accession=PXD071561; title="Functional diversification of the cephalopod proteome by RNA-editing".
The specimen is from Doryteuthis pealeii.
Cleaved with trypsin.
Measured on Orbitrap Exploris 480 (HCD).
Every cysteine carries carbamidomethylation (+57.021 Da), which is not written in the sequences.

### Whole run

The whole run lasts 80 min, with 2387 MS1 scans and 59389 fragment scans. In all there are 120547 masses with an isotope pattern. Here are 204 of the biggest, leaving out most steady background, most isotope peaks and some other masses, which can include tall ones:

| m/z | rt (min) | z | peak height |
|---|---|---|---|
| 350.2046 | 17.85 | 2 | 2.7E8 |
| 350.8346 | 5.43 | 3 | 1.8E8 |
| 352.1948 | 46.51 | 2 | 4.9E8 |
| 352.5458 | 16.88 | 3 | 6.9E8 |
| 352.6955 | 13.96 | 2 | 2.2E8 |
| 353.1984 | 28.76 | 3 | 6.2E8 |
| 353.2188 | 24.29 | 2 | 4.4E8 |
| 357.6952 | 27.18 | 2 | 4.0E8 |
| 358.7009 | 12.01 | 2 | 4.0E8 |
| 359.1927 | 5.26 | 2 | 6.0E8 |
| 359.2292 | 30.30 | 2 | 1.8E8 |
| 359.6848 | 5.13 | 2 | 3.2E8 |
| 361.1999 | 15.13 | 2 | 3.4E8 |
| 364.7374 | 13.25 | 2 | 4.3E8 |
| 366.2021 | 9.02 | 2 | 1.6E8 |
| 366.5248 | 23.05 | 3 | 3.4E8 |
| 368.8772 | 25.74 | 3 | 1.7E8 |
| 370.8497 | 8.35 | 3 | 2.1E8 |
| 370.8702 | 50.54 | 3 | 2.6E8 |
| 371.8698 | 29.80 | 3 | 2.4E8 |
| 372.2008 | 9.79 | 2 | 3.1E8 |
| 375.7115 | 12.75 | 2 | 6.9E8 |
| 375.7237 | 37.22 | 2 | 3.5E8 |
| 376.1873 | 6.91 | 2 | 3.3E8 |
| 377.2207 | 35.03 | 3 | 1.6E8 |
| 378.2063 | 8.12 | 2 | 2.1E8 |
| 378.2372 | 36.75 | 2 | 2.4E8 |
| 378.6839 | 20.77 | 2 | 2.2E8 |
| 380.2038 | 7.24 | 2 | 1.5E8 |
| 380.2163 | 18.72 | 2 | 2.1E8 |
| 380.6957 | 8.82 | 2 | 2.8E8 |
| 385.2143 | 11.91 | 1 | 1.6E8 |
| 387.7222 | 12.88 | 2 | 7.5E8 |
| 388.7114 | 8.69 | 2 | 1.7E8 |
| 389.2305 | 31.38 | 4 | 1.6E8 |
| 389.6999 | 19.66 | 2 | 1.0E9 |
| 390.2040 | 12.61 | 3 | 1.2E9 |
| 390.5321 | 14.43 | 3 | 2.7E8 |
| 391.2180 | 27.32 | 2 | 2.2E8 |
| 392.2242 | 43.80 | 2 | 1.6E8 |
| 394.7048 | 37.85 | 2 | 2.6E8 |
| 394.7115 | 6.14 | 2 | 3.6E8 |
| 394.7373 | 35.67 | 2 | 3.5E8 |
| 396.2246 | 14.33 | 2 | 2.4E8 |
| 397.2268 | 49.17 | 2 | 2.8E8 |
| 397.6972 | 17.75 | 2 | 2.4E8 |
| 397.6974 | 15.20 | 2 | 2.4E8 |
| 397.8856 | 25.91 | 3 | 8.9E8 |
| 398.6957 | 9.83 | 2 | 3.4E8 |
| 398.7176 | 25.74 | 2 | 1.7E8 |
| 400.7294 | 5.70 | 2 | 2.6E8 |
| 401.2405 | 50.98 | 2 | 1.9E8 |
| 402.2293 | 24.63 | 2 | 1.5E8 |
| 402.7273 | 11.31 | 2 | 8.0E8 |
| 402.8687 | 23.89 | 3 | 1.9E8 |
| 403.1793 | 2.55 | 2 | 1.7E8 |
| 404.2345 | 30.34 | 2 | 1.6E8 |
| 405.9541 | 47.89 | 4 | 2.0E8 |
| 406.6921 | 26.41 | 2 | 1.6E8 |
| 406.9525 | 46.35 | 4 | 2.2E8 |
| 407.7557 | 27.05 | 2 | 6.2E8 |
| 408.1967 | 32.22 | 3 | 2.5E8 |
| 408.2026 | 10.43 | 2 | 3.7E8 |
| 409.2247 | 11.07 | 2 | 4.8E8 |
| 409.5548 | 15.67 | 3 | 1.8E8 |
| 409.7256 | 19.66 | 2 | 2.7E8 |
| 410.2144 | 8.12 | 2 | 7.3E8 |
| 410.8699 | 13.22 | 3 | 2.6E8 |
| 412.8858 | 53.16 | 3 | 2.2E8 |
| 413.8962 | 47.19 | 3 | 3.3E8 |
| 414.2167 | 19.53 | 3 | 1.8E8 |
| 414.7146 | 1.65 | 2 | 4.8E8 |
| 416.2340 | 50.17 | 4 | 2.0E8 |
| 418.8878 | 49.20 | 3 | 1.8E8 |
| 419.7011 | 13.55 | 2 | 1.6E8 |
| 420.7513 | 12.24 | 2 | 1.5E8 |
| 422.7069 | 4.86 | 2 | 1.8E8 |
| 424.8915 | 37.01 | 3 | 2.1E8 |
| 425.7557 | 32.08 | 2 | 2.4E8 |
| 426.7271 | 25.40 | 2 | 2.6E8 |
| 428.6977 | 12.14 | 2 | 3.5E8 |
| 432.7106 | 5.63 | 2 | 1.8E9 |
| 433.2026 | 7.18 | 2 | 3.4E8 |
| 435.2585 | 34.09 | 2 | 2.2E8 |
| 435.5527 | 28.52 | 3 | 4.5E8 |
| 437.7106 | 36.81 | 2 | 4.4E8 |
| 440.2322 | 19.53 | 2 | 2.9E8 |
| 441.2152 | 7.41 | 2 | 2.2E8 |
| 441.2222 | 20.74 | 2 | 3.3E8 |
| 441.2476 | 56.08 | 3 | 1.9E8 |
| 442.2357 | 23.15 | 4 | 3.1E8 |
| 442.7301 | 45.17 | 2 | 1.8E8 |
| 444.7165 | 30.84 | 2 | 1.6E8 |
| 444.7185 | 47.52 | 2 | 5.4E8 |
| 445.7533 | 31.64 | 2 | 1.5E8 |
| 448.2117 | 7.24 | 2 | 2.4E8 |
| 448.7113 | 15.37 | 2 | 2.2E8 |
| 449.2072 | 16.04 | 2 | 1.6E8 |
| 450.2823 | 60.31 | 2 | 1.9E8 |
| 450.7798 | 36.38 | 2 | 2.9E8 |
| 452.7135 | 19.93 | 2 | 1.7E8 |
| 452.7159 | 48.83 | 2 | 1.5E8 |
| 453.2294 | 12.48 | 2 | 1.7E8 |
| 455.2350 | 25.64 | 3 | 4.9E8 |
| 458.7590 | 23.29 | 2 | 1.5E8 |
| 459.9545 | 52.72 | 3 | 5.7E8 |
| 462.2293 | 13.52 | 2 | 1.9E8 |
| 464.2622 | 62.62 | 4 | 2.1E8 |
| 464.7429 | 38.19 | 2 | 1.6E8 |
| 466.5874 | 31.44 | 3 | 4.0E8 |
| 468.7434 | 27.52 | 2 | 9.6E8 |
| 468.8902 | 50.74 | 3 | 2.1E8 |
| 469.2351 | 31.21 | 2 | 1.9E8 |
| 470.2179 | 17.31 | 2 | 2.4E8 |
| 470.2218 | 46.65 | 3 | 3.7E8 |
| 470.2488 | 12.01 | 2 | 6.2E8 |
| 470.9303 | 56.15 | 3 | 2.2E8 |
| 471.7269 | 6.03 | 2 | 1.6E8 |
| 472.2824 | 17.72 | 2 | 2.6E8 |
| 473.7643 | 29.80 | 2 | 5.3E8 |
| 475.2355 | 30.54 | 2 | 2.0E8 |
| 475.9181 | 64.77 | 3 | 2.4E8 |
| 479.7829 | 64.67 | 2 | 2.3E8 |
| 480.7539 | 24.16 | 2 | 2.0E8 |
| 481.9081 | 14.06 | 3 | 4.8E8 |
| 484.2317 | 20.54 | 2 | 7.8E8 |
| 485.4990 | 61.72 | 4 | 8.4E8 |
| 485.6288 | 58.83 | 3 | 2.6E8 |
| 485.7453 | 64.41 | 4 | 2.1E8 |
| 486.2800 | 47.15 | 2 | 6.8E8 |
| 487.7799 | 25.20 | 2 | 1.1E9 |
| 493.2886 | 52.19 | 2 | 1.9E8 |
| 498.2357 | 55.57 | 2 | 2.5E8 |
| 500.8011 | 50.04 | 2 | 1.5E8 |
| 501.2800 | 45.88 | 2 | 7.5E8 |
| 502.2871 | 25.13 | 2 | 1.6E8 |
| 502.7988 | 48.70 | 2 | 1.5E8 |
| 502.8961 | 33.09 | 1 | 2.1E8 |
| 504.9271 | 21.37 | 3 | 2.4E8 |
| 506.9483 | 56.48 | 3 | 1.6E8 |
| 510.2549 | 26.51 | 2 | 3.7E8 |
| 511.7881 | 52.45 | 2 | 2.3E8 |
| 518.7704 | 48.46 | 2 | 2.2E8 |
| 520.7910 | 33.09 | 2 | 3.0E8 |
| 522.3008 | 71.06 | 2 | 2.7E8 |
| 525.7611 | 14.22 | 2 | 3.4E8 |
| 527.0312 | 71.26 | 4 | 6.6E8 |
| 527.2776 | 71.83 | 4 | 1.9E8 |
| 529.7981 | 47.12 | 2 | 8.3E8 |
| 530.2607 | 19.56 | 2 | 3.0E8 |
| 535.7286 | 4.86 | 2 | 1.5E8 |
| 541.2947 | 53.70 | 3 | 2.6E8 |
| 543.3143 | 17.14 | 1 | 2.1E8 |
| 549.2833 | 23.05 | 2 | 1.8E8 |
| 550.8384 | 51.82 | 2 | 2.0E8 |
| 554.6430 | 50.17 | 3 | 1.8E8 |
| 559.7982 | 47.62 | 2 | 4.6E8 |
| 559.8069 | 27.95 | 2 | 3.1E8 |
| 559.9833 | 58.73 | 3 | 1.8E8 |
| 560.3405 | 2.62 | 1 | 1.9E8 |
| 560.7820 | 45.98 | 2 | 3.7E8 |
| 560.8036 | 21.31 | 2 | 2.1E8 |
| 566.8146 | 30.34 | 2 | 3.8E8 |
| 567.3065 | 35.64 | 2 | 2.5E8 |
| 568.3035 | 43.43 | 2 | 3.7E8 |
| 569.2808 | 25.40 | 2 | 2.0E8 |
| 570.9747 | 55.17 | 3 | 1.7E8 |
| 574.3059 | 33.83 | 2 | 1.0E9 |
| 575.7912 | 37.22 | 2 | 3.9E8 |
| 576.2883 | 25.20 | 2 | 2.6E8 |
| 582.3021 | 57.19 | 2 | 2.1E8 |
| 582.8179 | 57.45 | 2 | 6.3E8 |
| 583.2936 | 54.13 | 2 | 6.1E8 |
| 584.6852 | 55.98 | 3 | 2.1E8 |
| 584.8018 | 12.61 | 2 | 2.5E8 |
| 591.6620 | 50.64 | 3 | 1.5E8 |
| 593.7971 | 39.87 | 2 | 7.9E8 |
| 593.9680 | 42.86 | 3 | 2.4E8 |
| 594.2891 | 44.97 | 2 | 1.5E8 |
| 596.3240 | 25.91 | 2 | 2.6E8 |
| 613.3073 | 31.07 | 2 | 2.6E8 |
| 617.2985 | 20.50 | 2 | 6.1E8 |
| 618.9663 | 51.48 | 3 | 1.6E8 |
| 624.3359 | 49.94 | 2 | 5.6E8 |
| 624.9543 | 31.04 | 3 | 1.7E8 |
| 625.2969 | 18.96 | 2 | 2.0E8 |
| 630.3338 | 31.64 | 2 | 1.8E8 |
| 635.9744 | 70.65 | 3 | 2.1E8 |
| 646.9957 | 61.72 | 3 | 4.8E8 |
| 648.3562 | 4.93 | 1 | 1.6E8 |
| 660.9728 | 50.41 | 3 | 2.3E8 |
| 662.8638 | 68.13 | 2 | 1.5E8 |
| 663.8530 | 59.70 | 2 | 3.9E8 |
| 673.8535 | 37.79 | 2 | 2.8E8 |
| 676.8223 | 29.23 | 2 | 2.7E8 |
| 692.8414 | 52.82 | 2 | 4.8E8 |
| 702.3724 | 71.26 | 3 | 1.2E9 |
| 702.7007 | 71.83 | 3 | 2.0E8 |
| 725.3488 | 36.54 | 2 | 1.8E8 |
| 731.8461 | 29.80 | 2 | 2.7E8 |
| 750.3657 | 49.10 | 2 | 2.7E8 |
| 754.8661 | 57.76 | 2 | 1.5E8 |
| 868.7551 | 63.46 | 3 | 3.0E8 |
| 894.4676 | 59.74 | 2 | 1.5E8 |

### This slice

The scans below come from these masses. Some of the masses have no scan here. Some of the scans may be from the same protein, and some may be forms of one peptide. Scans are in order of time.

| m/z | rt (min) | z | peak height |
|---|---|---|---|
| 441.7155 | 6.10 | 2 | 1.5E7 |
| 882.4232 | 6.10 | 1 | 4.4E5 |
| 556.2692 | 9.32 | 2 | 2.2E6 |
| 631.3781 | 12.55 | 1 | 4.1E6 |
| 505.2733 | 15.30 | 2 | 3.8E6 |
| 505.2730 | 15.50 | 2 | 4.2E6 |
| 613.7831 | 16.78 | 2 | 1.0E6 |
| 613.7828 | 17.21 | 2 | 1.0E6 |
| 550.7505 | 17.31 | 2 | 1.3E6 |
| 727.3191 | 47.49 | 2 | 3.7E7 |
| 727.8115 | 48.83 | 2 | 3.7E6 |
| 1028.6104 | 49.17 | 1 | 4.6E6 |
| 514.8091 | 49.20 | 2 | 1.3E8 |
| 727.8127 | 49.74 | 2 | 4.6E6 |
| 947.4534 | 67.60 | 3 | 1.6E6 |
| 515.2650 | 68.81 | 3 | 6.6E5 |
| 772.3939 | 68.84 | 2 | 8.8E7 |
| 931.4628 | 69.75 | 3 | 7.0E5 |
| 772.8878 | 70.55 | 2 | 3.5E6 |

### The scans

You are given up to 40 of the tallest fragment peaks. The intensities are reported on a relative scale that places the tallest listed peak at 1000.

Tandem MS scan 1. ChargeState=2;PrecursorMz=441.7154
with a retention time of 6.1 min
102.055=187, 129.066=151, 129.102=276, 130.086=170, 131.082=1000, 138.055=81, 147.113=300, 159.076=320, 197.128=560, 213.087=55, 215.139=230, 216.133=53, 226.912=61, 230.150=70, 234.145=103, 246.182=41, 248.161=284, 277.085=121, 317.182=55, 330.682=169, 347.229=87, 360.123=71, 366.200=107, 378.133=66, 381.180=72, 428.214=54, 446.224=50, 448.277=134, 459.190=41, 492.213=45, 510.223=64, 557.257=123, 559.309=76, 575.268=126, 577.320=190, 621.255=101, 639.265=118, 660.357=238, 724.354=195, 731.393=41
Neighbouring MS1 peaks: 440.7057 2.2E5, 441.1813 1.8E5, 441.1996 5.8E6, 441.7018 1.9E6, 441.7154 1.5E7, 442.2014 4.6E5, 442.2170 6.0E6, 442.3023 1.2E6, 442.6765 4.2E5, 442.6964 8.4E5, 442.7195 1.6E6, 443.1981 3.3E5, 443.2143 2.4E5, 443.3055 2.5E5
Rank 1: SAM(+15.99)ETVTK
P(correct): 99%
From: Synaptotagmin (Q25393, Doryteuthis pealeii)
Peak annotations:
147.113  y1 +K
248.161  y2 +T
347.229  y3 +V
448.277  y4 +T
577.320  y5 +E
724.354  y6 +M(+15.99)
159.076  b2 +SA
129.102  y1-H2O
130.086  y1-NH3
230.150  y2-H2O
559.309  y5-H2O
660.357  y6-CH4SO
731.393  y7-CH4SO
131.082  a2
277.085  internal-M(+15.99)E
360.123  internal-M(+15.99)ET-H2O
378.133  internal-M(+15.99)ET
102.055  E immonium

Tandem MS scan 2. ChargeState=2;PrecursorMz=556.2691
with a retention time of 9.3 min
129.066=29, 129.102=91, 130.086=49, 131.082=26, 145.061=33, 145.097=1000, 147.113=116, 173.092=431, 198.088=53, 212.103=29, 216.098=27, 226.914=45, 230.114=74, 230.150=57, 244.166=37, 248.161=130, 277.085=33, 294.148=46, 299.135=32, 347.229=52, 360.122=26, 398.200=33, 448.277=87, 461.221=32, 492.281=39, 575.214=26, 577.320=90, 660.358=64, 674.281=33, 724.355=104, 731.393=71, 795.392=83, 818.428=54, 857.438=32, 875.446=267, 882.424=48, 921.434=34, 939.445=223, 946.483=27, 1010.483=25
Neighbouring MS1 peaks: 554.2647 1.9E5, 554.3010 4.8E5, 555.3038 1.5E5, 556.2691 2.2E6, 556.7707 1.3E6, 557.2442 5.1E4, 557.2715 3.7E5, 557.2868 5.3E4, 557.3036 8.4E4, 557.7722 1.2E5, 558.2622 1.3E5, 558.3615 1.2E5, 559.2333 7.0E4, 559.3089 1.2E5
Relative to scan 1, the neutral mass is about 229.11 Da heavier. The peaks in common include that scan's y1, y2, y3, y4, y5 and y6.
Rank 1: TAGSAM(+15.99)ETVTK
P(correct): 99%
From: Synaptotagmin (Q25393, Doryteuthis pealeii)
Peak annotations:
147.113  y1 +K
248.161  y2 +T
347.229  y3 +V
448.277  y4 +T
577.320  y5 +E
724.355  y6 +M(+15.99)
795.392  y7 +A
398.200  y7^2
882.424  y8 +S
939.445  y9 +G
1010.483  y10 +A
173.092  b2 +TA
230.114  b3 +G
129.102  y1-H2O
130.086  y1-NH3
230.150  y2-H2O
660.358  y6-CH4SO
731.393  y7-CH4SO
818.428  y8-CH4SO
875.446  y9-CH4SO
921.434  y9-H2O
461.221  y9-H2O^2
946.483  y10-CH4SO
212.103  b3-H2O
299.135  b4-H2O
145.097  a2
129.066  internal-AG
145.061  internal-GS
198.088  internal-AGS-H2O
216.098  internal-AGS
277.085  internal-M(+15.99)E

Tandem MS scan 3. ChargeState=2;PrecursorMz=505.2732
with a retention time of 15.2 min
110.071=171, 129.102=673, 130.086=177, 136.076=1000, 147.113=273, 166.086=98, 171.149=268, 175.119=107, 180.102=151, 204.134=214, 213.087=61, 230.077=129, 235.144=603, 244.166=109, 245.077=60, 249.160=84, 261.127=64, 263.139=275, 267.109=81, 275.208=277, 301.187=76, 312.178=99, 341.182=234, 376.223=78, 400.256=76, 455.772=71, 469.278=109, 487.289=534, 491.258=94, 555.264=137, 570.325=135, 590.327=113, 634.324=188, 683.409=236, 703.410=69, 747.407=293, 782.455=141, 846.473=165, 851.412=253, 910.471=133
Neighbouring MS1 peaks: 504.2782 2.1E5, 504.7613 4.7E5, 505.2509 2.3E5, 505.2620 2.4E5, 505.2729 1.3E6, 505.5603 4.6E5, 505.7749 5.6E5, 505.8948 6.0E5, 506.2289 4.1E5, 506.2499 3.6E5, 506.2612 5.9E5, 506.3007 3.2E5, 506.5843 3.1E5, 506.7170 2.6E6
Rank 1: VYLM(+15.99)PDKK
P(correct): 98%
From: Synaptotagmin (Q25393, Doryteuthis pealeii)
Peak annotations:
147.113  y1 +K
275.208  y2 +K
487.289  y4 +PD
634.324  y5 +M(+15.99)
747.407  y6 +L
910.471  y7 +Y
263.139  b2 +VY
376.223  b3 +L
129.102  y1-H2O
130.086  y1-NH3
469.278  y4-H2O
570.325  y5-CH4SO
683.409  y6-CH4SO
846.473  y7-CH4SO
235.144  a2
213.087  internal-PD
261.127  internal-LM(+15.99)
341.182  internal-PDK
136.076  Y immonium

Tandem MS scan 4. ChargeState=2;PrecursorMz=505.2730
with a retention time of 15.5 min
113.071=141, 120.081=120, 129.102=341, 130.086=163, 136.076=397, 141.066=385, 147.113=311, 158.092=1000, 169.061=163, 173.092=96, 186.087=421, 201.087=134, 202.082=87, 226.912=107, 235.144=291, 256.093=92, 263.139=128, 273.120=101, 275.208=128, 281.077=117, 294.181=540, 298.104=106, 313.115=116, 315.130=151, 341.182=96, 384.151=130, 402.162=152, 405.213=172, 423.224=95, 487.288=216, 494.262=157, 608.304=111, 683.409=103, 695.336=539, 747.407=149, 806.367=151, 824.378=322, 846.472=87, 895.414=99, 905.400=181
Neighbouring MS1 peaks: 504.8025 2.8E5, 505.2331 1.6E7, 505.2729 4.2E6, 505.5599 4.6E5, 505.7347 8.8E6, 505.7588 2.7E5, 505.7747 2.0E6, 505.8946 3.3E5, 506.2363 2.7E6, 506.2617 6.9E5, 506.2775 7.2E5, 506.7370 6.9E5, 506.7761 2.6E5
Same precursor as scan 3 and at about the same time. The peaks in common include scan 3's b2, y1, y2, y4 and y6.
Rank 1: VYLM(+15.99)PDKK
P(correct): 75%
From: Synaptotagmin (Q25393, Doryteuthis pealeii), if the peptide is right
Peak annotations:
147.113  y1 +K
275.208  y2 +K
487.288  y4 +PD
747.407  y6 +LM(+15.99)
263.139  b2 +VY
129.102  y1-H2O
130.086  y1-NH3
683.409  y6-CH4SO
846.472  y7-CH4SO
235.144  a2
341.182  internal-PDK
136.076  Y immonium

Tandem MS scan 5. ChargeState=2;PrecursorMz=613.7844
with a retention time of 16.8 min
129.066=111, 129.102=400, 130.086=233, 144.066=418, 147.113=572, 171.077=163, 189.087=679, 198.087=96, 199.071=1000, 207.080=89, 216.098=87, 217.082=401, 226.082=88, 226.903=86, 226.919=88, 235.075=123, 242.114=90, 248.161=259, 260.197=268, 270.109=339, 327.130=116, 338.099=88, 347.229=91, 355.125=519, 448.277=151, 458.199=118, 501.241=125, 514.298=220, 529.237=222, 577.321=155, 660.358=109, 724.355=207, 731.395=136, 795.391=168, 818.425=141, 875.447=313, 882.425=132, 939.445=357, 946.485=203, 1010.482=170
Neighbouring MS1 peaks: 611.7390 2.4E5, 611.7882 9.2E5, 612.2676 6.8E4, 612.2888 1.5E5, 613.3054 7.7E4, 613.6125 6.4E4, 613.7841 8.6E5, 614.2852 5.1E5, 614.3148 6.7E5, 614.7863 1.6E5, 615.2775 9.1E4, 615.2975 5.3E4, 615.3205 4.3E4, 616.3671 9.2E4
Compared with scan 2, the neutral mass is about 115.03 Da heavier. Recurring here: scan 2's y3, y4, y5, y6, y7, y8, y9 and y10.
Rank 1: DTAGSAM(+15.99)ETVTK
P(correct): 99%
From: Synaptotagmin (Q25393, Doryteuthis pealeii)
Peak annotations:
147.113  y1 +K
248.161  y2 +T
347.229  y3 +V
448.277  y4 +T
577.321  y5 +E
724.355  y6 +M(+15.99)
795.391  y7 +A
882.425  y8 +S
939.445  y9 +G
1010.482  y10 +A
217.082  b2 +DT
129.102  y1-H2O
130.086  y1-NH3
660.358  y6-CH4SO
731.395  y7-CH4SO
818.425  y8-CH4SO
875.447  y9-CH4SO
946.485  y10-CH4SO
199.071  b2-H2O
270.109  b3-H2O
327.130  b4-H2O
189.087  a2
129.066  internal-AG
198.087  internal-AGS-H2O
216.098  internal-AGS

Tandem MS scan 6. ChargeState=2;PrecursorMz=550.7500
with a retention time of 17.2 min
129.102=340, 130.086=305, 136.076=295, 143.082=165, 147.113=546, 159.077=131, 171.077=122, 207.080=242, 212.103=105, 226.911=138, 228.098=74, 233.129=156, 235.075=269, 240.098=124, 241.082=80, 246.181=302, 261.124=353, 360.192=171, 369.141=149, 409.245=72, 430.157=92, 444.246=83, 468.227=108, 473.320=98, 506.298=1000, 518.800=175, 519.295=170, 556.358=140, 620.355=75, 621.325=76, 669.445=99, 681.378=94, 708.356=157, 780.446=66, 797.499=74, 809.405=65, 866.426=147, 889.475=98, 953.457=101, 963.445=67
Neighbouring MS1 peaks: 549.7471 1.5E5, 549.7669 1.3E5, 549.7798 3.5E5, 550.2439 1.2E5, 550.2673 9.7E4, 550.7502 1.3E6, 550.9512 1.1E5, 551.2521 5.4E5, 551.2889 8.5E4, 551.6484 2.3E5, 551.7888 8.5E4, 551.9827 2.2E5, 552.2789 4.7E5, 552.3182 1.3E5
Rank 1: M(+15.99)SGTSDPYVK
P(correct): 99%
From: Synaptotagmin (Q25393, Doryteuthis pealeii)
Peak annotations:
147.113  y1 +K
246.181  y2 +V
409.245  y3 +Y
506.298  y4 +P
621.325  y5 +D
708.356  y6 +S
809.405  y7 +T
866.426  y8 +G
953.457  y9 +S
235.075  b2 +M(+15.99)S
129.102  y1-H2O
130.086  y1-NH3
468.227  y9-H2O^2
171.077  b2-CH4SO
228.098  b3-CH4SO
207.080  a2
159.077  internal-GT
233.129  internal-PY-CO
261.124  internal-PY
360.192  internal-PYV
136.076  Y immonium

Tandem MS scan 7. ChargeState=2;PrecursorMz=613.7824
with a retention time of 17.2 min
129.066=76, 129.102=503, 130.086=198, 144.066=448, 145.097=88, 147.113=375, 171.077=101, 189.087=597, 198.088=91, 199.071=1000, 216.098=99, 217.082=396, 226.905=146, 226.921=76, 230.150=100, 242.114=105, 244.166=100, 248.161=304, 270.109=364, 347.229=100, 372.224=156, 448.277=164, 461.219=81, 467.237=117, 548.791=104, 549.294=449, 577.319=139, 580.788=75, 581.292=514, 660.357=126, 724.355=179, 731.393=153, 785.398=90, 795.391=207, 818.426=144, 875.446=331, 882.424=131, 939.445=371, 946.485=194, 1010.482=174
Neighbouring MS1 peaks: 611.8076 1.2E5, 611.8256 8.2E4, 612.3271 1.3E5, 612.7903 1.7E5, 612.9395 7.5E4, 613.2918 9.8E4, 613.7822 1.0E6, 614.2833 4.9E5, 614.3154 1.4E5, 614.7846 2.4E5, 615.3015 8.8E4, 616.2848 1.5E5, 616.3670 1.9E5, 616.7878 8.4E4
Same precursor as scan 5 and at about the same time. The peaks in common include that scan's y3, y4, y5, y6, y7, y8, y9 and y10.
Rank 1: DTAGSAM(+15.99)ETVTK
P(correct): 99%
From: Synaptotagmin (Q25393, Doryteuthis pealeii)
Peak annotations:
147.113  y1 +K
248.161  y2 +T
347.229  y3 +V
448.277  y4 +T
577.319  y5 +E
724.355  y6 +M(+15.99)
795.391  y7 +A
882.424  y8 +S
939.445  y9 +G
1010.482  y10 +A
217.082  b2 +DT
129.102  y1-H2O
130.086  y1-NH3
230.150  y2-H2O
660.357  y6-CH4SO
731.393  y7-CH4SO
818.426  y8-CH4SO
875.446  y9-CH4SO
461.219  y9-H2O^2
946.485  y10-CH4SO
199.071  b2-H2O
270.109  b3-H2O
189.087  a2
129.066  internal-AG
198.088  internal-AGS-H2O
216.098  internal-AGS

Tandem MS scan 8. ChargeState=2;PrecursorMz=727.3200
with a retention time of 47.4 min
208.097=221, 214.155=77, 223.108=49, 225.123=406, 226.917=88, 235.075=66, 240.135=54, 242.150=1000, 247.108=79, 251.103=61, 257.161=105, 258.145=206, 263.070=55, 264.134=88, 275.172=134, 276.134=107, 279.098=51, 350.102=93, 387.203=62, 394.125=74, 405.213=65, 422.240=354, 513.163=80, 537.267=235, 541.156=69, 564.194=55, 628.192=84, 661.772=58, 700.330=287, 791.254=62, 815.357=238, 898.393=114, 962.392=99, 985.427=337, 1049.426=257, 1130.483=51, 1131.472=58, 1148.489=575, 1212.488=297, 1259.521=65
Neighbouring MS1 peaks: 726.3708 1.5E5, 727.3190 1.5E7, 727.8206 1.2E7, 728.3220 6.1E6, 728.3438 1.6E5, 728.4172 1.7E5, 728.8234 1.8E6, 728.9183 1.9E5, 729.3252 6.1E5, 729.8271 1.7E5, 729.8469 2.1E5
Rank 1: LQYSM(+15.99)DYDFQK
P(correct): 99%
From: Synaptotagmin (Q25393, Doryteuthis pealeii)
Peak annotations:
275.172  y2 +QK
422.240  y3 +F
537.267  y4 +D
700.330  y5 +Y
815.357  y6 +D
962.392  y7 +M(+15.99)
1049.426  y8 +S
1212.488  y9 +Y
242.150  b2 +LQ
405.213  b3 +Y
257.161  y2-H2O
258.145  y2-NH3
898.393  y7-CH4SO
985.427  y8-CH4SO
1148.489  y9-CH4SO
661.772  y10-H2O^2
225.123  b2-NH3
387.203  b3-H2O
214.155  a2
223.108  internal-YS-CO
235.075  internal-SM(+15.99)
251.103  internal-YS
263.070  internal-M(+15.99)D
276.134  internal-FQ
279.098  internal-DY
350.102  internal-SM(+15.99)D
394.125  internal-DYD
513.163  internal-YSM(+15.99)D
541.156  internal-M(+15.99)DYD

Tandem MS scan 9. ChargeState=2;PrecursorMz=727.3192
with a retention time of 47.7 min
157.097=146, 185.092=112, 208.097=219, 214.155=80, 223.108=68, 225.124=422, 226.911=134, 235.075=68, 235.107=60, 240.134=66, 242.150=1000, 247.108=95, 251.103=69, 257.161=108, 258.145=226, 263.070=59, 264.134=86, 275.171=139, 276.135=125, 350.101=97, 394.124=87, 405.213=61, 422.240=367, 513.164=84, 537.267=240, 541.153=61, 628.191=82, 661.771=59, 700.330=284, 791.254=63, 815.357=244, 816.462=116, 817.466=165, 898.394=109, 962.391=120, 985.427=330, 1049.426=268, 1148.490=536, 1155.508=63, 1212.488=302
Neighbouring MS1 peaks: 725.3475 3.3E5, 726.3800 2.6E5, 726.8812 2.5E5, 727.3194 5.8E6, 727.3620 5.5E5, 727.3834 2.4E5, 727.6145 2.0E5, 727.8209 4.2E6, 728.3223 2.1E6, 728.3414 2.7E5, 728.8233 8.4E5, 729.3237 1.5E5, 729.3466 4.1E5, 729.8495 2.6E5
The same precursor as scan 8 and at about the same time. Recurring here: scan 8's y2, y3, y4, y5, y6, y7, y8 and y9.
Rank 1: LQYSM(+15.99)DYDFQK
P(correct): 99%
From: Synaptotagmin (Q25393, Doryteuthis pealeii)
Peak annotations:
275.171  y2 +QK
422.240  y3 +F
537.267  y4 +D
700.330  y5 +Y
815.357  y6 +D
962.391  y7 +M(+15.99)
1049.426  y8 +S
1212.488  y9 +Y
242.150  b2 +LQ
405.213  b3 +Y
257.161  y2-H2O
258.145  y2-NH3
898.394  y7-CH4SO
985.427  y8-CH4SO
1148.490  y9-CH4SO
661.771  y10-H2O^2
225.124  b2-NH3
214.155  a2
223.108  internal-YS-CO
235.075  internal-SM(+15.99)
251.103  internal-YS
263.070  internal-M(+15.99)D
276.135  internal-FQ
350.101  internal-SM(+15.99)D
394.124  internal-DYD
513.164  internal-YSM(+15.99)D

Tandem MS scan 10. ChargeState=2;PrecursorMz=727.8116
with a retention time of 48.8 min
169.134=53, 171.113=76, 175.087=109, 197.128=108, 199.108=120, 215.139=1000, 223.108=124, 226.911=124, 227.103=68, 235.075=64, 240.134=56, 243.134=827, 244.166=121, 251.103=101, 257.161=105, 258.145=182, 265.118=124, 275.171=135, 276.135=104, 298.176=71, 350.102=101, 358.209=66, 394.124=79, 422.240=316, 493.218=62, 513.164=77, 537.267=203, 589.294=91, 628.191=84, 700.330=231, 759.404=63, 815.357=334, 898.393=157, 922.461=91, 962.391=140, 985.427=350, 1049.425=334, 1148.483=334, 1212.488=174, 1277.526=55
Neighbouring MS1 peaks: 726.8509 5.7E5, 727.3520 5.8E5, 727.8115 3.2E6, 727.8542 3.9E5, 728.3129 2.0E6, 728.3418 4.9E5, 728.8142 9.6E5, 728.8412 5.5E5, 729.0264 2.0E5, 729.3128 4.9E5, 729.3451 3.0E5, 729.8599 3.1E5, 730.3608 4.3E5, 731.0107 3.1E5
Compared with scan 8, this peptide measures about 0.98 Da heavier. The peaks in common include that scan's y2, y3, y4, y5, y6, y7, y8 and y9. Moved by the same mass: scan 8's b2 to 243.134.
Rank 1: LQ(+0.98)YSM(+15.99)DYDFQK
P(correct): 98%
From: Synaptotagmin (Q25393, Doryteuthis pealeii)
Peak annotations:
275.171  y2 +QK
422.240  y3 +F
537.267  y4 +D
700.330  y5 +Y
815.357  y6 +D
962.391  y7 +M(+15.99)
1049.425  y8 +S
1212.488  y9 +Y
243.134  b2 +LQ(+0.98)
257.161  y2-H2O
258.145  y2-NH3
898.393  y7-CH4SO
985.427  y8-CH4SO
1148.483  y9-CH4SO
1277.526  y10-CH4SO
215.139  a2
223.108  internal-YS-CO
235.075  internal-SM(+15.99)
251.103  internal-YS
276.135  internal-FQ
350.102  internal-SM(+15.99)D
394.124  internal-DYD
513.164  internal-YSM(+15.99)D

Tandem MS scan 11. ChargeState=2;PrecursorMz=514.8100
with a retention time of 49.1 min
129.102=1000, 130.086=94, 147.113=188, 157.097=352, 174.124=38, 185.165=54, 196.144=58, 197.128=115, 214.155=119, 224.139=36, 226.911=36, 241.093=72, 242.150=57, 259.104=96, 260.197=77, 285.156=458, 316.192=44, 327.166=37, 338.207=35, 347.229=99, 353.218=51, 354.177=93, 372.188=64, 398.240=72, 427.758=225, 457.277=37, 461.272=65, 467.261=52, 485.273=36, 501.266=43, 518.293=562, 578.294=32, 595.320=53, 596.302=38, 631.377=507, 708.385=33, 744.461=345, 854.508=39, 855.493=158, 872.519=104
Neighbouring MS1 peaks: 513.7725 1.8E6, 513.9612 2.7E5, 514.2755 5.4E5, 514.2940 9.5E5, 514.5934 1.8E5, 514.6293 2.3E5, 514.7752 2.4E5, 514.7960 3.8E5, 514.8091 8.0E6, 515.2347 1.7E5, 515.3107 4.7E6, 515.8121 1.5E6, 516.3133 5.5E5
Rank 1: GVQLLGNSIK
P(correct): 99%
From: Synaptotagmin (Q25393, Doryteuthis pealeii)
Peak annotations:
147.113  y1 +K
260.197  y2 +I
347.229  y3 +S
461.272  y4 +N
518.293  y5 +G
631.377  y6 +L
316.192  y6^2
744.461  y7 +L
872.519  y8 +Q
157.097  b2 +GV
285.156  b3 +Q
398.240  b4 +L
130.086  y1-NH3
501.266  y5-NH3
854.508  y8-H2O
855.493  y8-NH3
427.758  y8-H2O^2
129.102  a2
214.155  internal-QL-CO
241.093  internal-GNS-H2O
242.150  internal-QL
259.104  internal-GNS
372.188  internal-LGNS

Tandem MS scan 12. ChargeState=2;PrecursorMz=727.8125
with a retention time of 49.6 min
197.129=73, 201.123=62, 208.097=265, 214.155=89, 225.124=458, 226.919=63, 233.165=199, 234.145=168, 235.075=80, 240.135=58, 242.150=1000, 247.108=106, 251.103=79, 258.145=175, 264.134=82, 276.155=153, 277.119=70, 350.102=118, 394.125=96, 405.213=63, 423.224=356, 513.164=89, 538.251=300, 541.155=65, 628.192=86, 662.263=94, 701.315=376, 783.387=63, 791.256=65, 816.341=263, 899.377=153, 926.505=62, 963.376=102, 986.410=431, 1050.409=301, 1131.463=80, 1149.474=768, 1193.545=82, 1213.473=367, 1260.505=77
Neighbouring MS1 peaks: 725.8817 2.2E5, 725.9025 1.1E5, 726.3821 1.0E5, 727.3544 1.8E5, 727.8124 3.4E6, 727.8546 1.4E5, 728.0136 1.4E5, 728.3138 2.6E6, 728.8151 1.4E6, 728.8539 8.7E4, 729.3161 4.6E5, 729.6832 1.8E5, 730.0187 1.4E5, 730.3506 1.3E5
Relative to scan 8, this peptide measures about 0.98 Da heavier. The peaks in common include scan 8's b2 and b3. Shifted by that mass: that scan's y2 to 276.155, y3 to 423.224, y4 to 538.251, y5 to 701.315, y6 to 816.341.
Rank 1: LQYSM(+15.99)DYDFQ(+0.98)K
P(correct): 99%
From: Synaptotagmin (Q25393, Doryteuthis pealeii)
Peak annotations:
276.155  y2 +Q(+0.98)K
423.224  y3 +F
538.251  y4 +D
701.315  y5 +Y
816.341  y6 +D
963.376  y7 +M(+15.99)
1050.409  y8 +S
1213.473  y9 +Y
242.150  b2 +LQ
405.213  b3 +Y
258.145  y2-H2O
899.377  y7-CH4SO
986.410  y8-CH4SO
1149.474  y9-CH4SO
662.263  y10-H2O^2
225.124  b2-NH3
214.155  a2
235.075  internal-SM(+15.99)
251.103  internal-YS
277.119  internal-FQ(+0.98)
350.102  internal-SM(+15.99)D
394.125  internal-DYD
513.164  internal-YSM(+15.99)D

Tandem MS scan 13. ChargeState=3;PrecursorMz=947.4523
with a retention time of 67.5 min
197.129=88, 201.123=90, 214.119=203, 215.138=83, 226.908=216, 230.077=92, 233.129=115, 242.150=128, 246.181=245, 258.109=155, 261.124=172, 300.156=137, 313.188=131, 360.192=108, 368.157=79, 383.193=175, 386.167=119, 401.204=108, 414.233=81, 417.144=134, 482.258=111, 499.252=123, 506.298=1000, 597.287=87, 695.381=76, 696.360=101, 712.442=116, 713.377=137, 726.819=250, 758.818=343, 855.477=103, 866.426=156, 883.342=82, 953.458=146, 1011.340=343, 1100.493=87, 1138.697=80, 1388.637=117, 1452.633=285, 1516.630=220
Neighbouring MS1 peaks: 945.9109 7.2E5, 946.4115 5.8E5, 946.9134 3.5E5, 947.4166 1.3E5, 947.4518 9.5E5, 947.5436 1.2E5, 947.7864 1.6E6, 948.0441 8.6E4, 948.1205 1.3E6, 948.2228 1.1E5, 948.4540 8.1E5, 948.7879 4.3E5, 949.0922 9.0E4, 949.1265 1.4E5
Compared with scan 6, this peptide measures about 1739.85 Da heavier. Recurring here: scan 6's y2, y4, y8 and y9.
Rank 1: GELTVNVIQAADLPGM(+15.99)DM(+15.99)SGTSDPYVK
P(correct): 90%
From: Synaptotagmin (Q25393, Doryteuthis pealeii)
Peak annotations:
246.181  y2 +VK
506.298  y4 +PY
866.426  y8
953.458  y9 +S
1100.493  y10 +M(+15.99)
1516.630  y14
758.818  y14^2
300.156  b3 +GEL
401.204  b4 +T
713.377  b7 +VNV
1452.633  y14-CH4SO
726.819  y14-CH4SO^2
383.193  b4-H2O
482.258  b5-H2O
597.287  b6-NH3
696.360  b7-NH3
197.129  internal-LT-H2O
201.123  internal-TV
214.119  internal-VN
215.138  internal-LT
233.129  internal-PY-CO
242.150  internal-IQ
258.109  internal-AAD
261.124  internal-PY
313.188  internal-VNV
360.192  internal-PYV
386.167  internal-QAAD
414.233  internal-TVNV
417.144  internal-PGM(+15.99)D

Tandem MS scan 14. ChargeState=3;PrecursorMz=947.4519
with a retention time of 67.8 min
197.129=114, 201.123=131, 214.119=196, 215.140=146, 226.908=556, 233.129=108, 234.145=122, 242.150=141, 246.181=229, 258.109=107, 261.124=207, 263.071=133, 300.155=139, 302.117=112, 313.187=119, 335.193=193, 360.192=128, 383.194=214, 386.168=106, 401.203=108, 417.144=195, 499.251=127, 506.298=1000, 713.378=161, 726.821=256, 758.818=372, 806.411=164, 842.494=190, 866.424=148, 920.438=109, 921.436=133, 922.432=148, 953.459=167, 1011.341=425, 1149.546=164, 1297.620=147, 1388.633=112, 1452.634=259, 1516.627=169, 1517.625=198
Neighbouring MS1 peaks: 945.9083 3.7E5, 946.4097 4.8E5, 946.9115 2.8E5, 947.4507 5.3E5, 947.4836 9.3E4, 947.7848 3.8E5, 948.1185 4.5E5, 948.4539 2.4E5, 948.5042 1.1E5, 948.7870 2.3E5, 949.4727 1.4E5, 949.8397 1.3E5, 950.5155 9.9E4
Same precursor as scan 13 and at about the same time. The peaks in common include scan 13's b4, b7, y2, y4, y8, y9, y14 and y14^2.
Rank 1: GELTVNVIQAADLPGM(+15.99)DM(+15.99)SGTSDPYVK
P(correct): 85%
From: Synaptotagmin (Q25393, Doryteuthis pealeii)
Peak annotations:
246.181  y2 +VK
506.298  y4 +PY
866.424  y8
953.459  y9 +S
1516.627  y14
758.818  y14^2
300.155  b3 +GEL
401.203  b4 +T
713.378  b7 +VNV
1452.634  y14-CH4SO
726.821  y14-CH4SO^2
383.194  b4-H2O
258.109  internal-AAD
302.117  internal-PGM(+15.99)
313.187  internal-VNV
360.192  internal-PYV
386.168  internal-QAAD
417.144  internal-PGM(+15.99)D
1517.625  y14 iso1

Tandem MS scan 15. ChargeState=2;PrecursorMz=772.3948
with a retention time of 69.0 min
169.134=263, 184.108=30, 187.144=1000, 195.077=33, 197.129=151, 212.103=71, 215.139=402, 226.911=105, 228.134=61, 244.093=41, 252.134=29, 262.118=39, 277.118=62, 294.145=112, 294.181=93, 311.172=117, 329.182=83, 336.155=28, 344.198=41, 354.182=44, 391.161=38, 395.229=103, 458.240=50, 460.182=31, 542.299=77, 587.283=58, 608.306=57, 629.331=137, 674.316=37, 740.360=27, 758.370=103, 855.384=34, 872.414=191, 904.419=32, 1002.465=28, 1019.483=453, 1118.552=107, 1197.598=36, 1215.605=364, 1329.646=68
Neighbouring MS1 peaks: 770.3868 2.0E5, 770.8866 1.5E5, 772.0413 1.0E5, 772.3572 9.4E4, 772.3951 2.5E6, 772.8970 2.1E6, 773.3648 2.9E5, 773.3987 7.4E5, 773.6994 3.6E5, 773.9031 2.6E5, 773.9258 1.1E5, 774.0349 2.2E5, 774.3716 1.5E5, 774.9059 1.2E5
Rank 1: TLNPVFNESFTFK
P(correct): 99%
From: Synaptotagmin (Q25393, Doryteuthis pealeii)
Peak annotations:
294.181  y2 +FK
395.229  y3 +T
542.299  y4 +F
629.331  y5 +S
758.370  y6 +E
872.414  y7 +N
1019.483  y8 +F
1118.552  y9 +V
1215.605  y10 +P
608.306  y10^2
1329.646  y11 +N
215.139  b2 +TL
329.182  b3 +N
740.360  y6-H2O
855.384  y7-NH3
1002.465  y8-NH3
1197.598  y10-H2O
197.129  b2-H2O
311.172  b3-H2O
187.144  a2
184.108  internal-NP-CO
212.103  internal-NP
228.134  internal-LN
244.093  internal-NE
262.118  internal-FN
336.155  internal-SFT
344.198  internal-PVF
391.161  internal-FNE
458.240  internal-NPVF
587.283  internal-PVFNE
674.316  internal-PVFNES

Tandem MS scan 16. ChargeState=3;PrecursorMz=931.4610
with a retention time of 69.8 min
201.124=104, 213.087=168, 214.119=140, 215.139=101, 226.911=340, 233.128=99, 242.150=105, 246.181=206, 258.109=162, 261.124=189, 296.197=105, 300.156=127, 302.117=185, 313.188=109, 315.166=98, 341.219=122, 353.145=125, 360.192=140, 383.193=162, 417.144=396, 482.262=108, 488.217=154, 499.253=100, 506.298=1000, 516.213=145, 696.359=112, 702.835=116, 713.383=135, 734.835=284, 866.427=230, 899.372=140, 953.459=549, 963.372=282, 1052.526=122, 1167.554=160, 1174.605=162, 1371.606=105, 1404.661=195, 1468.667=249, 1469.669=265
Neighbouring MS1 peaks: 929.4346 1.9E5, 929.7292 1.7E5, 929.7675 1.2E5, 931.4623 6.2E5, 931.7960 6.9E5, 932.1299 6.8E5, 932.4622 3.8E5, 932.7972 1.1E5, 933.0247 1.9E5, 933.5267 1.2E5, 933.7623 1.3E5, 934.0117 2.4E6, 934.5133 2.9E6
Rank 1: GELTVNVIQAADLPGM(+15.99)DVSGTSDPYVK
P(correct): 90%
From: a variant or close relative of Synaptotagmin (Q25393, Doryteuthis pealeii)
Peak annotations:
246.181  y2 +VK
506.298  y4 +PY
866.427  y8
953.459  y9 +S
1052.526  y10 +V
1167.554  y11 +D
1371.606  y13 +GM(+15.99)
1468.667  y14 +P
734.835  y14^2
300.156  b3 +GEL
713.383  b7
1404.661  y14-CH4SO
702.835  y14-CH4SO^2
383.193  b4-H2O
482.262  b5-H2O
696.359  b7-NH3
201.124  internal-TV
213.087  internal-DP
214.119  internal-VN
215.139  internal-LT
233.128  internal-PY-CO
242.150  internal-IQ
258.109  internal-AAD
261.124  internal-PY
302.117  internal-PGM(+15.99)
313.188  internal-VNV
315.166  internal-TVN
341.219  internal-VIQ
360.192  internal-PYV
417.144  internal-PGM(+15.99)D
516.213  internal-PGM(+15.99)DV
1469.669  y14 iso1

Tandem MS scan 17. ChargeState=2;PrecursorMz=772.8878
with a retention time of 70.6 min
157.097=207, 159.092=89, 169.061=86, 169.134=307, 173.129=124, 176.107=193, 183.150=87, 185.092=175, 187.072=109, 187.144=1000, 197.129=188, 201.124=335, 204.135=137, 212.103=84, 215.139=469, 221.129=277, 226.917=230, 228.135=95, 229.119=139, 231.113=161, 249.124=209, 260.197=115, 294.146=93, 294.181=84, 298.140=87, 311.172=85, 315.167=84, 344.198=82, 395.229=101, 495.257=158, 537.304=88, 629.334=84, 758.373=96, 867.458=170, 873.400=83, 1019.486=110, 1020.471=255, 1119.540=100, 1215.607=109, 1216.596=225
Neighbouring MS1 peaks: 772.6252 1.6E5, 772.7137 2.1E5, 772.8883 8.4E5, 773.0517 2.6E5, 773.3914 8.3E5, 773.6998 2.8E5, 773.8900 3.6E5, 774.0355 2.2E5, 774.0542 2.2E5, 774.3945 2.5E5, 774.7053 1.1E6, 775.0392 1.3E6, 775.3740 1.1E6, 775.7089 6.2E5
Relative to scan 15, the neutral mass is about 0.99 Da heavier. Shared peaks include that scan's b2, y2, y3, y5 and y6. Moved by the same mass: that scan's y7 to 873.400, y8 to 1020.471, y9 to 1119.540, y10 to 1216.596.
Rank 1: TLNPVFN(+0.98)ESFTFK
P(correct): 99%
From: Synaptotagmin (Q25393, Doryteuthis pealeii)
Peak annotations:
294.181  y2 +FK
395.229  y3 +T
629.334  y5 +SF
758.373  y6 +E
873.400  y7 +N(+0.98)
1020.471  y8 +F
1119.540  y9 +V
1216.596  y10 +P
215.139  b2 +TL
197.129  b2-H2O
311.172  b3-H2O
187.144  a2
212.103  internal-NP
221.129  internal-FT-CO
228.135  internal-LN
231.113  internal-FT-H2O
249.124  internal-FT
344.198  internal-PVF

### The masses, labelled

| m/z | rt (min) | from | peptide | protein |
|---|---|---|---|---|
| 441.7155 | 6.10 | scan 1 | SAM(+15.99)ETVTK | Synaptotagmin (Q25393) |
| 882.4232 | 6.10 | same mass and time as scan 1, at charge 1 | SAM(+15.99)ETVTK | Synaptotagmin (Q25393) |
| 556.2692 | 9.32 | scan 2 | TAGSAM(+15.99)ETVTK | Synaptotagmin (Q25393) |
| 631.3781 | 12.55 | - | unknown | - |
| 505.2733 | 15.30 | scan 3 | VYLM(+15.99)PDKK | Synaptotagmin (Q25393) |
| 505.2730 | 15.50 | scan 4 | VYLM(+15.99)PDKK (uncertain) | Synaptotagmin (Q25393), if the peptide is right |
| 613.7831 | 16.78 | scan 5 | DTAGSAM(+15.99)ETVTK | Synaptotagmin (Q25393) |
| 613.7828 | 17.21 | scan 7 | DTAGSAM(+15.99)ETVTK | Synaptotagmin (Q25393) |
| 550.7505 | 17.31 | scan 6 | M(+15.99)SGTSDPYVK | Synaptotagmin (Q25393) |
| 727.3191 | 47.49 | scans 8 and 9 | LQYSM(+15.99)DYDFQK | Synaptotagmin (Q25393) |
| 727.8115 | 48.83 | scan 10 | LQ(+0.98)YSM(+15.99)DYDFQK | Synaptotagmin (Q25393) |
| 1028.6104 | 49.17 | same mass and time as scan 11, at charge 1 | GVQLLGNSIK | Synaptotagmin (Q25393) |
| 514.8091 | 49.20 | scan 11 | GVQLLGNSIK | Synaptotagmin (Q25393) |
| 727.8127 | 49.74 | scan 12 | LQYSM(+15.99)DYDFQ(+0.98)K | Synaptotagmin (Q25393) |
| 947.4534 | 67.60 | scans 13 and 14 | GELTVNVIQAADLPGM(+15.99)DM(+15.99)SGTSDPYVK | Synaptotagmin (Q25393) |
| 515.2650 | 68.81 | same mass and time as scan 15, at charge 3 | TLNPVFNESFTFK | Synaptotagmin (Q25393) |
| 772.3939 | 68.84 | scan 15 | TLNPVFNESFTFK | Synaptotagmin (Q25393) |
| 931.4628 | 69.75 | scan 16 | GELTVNVIQAADLPGM(+15.99)DVSGTSDPYVK | a variant or close relative of Synaptotagmin (Q25393) |
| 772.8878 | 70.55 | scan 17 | TLNPVFN(+0.98)ESFTFK | Synaptotagmin (Q25393) |

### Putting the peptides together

- Scans 1, 2, 3, 5, 6, 7, 8, 9, 10, 11, 12, 13, 14, 15, 16 and 17: 10 peptides of Synaptotagmin (Q25393, Doryteuthis pealeii) or of its close relatives. Scan 4 may belong here too.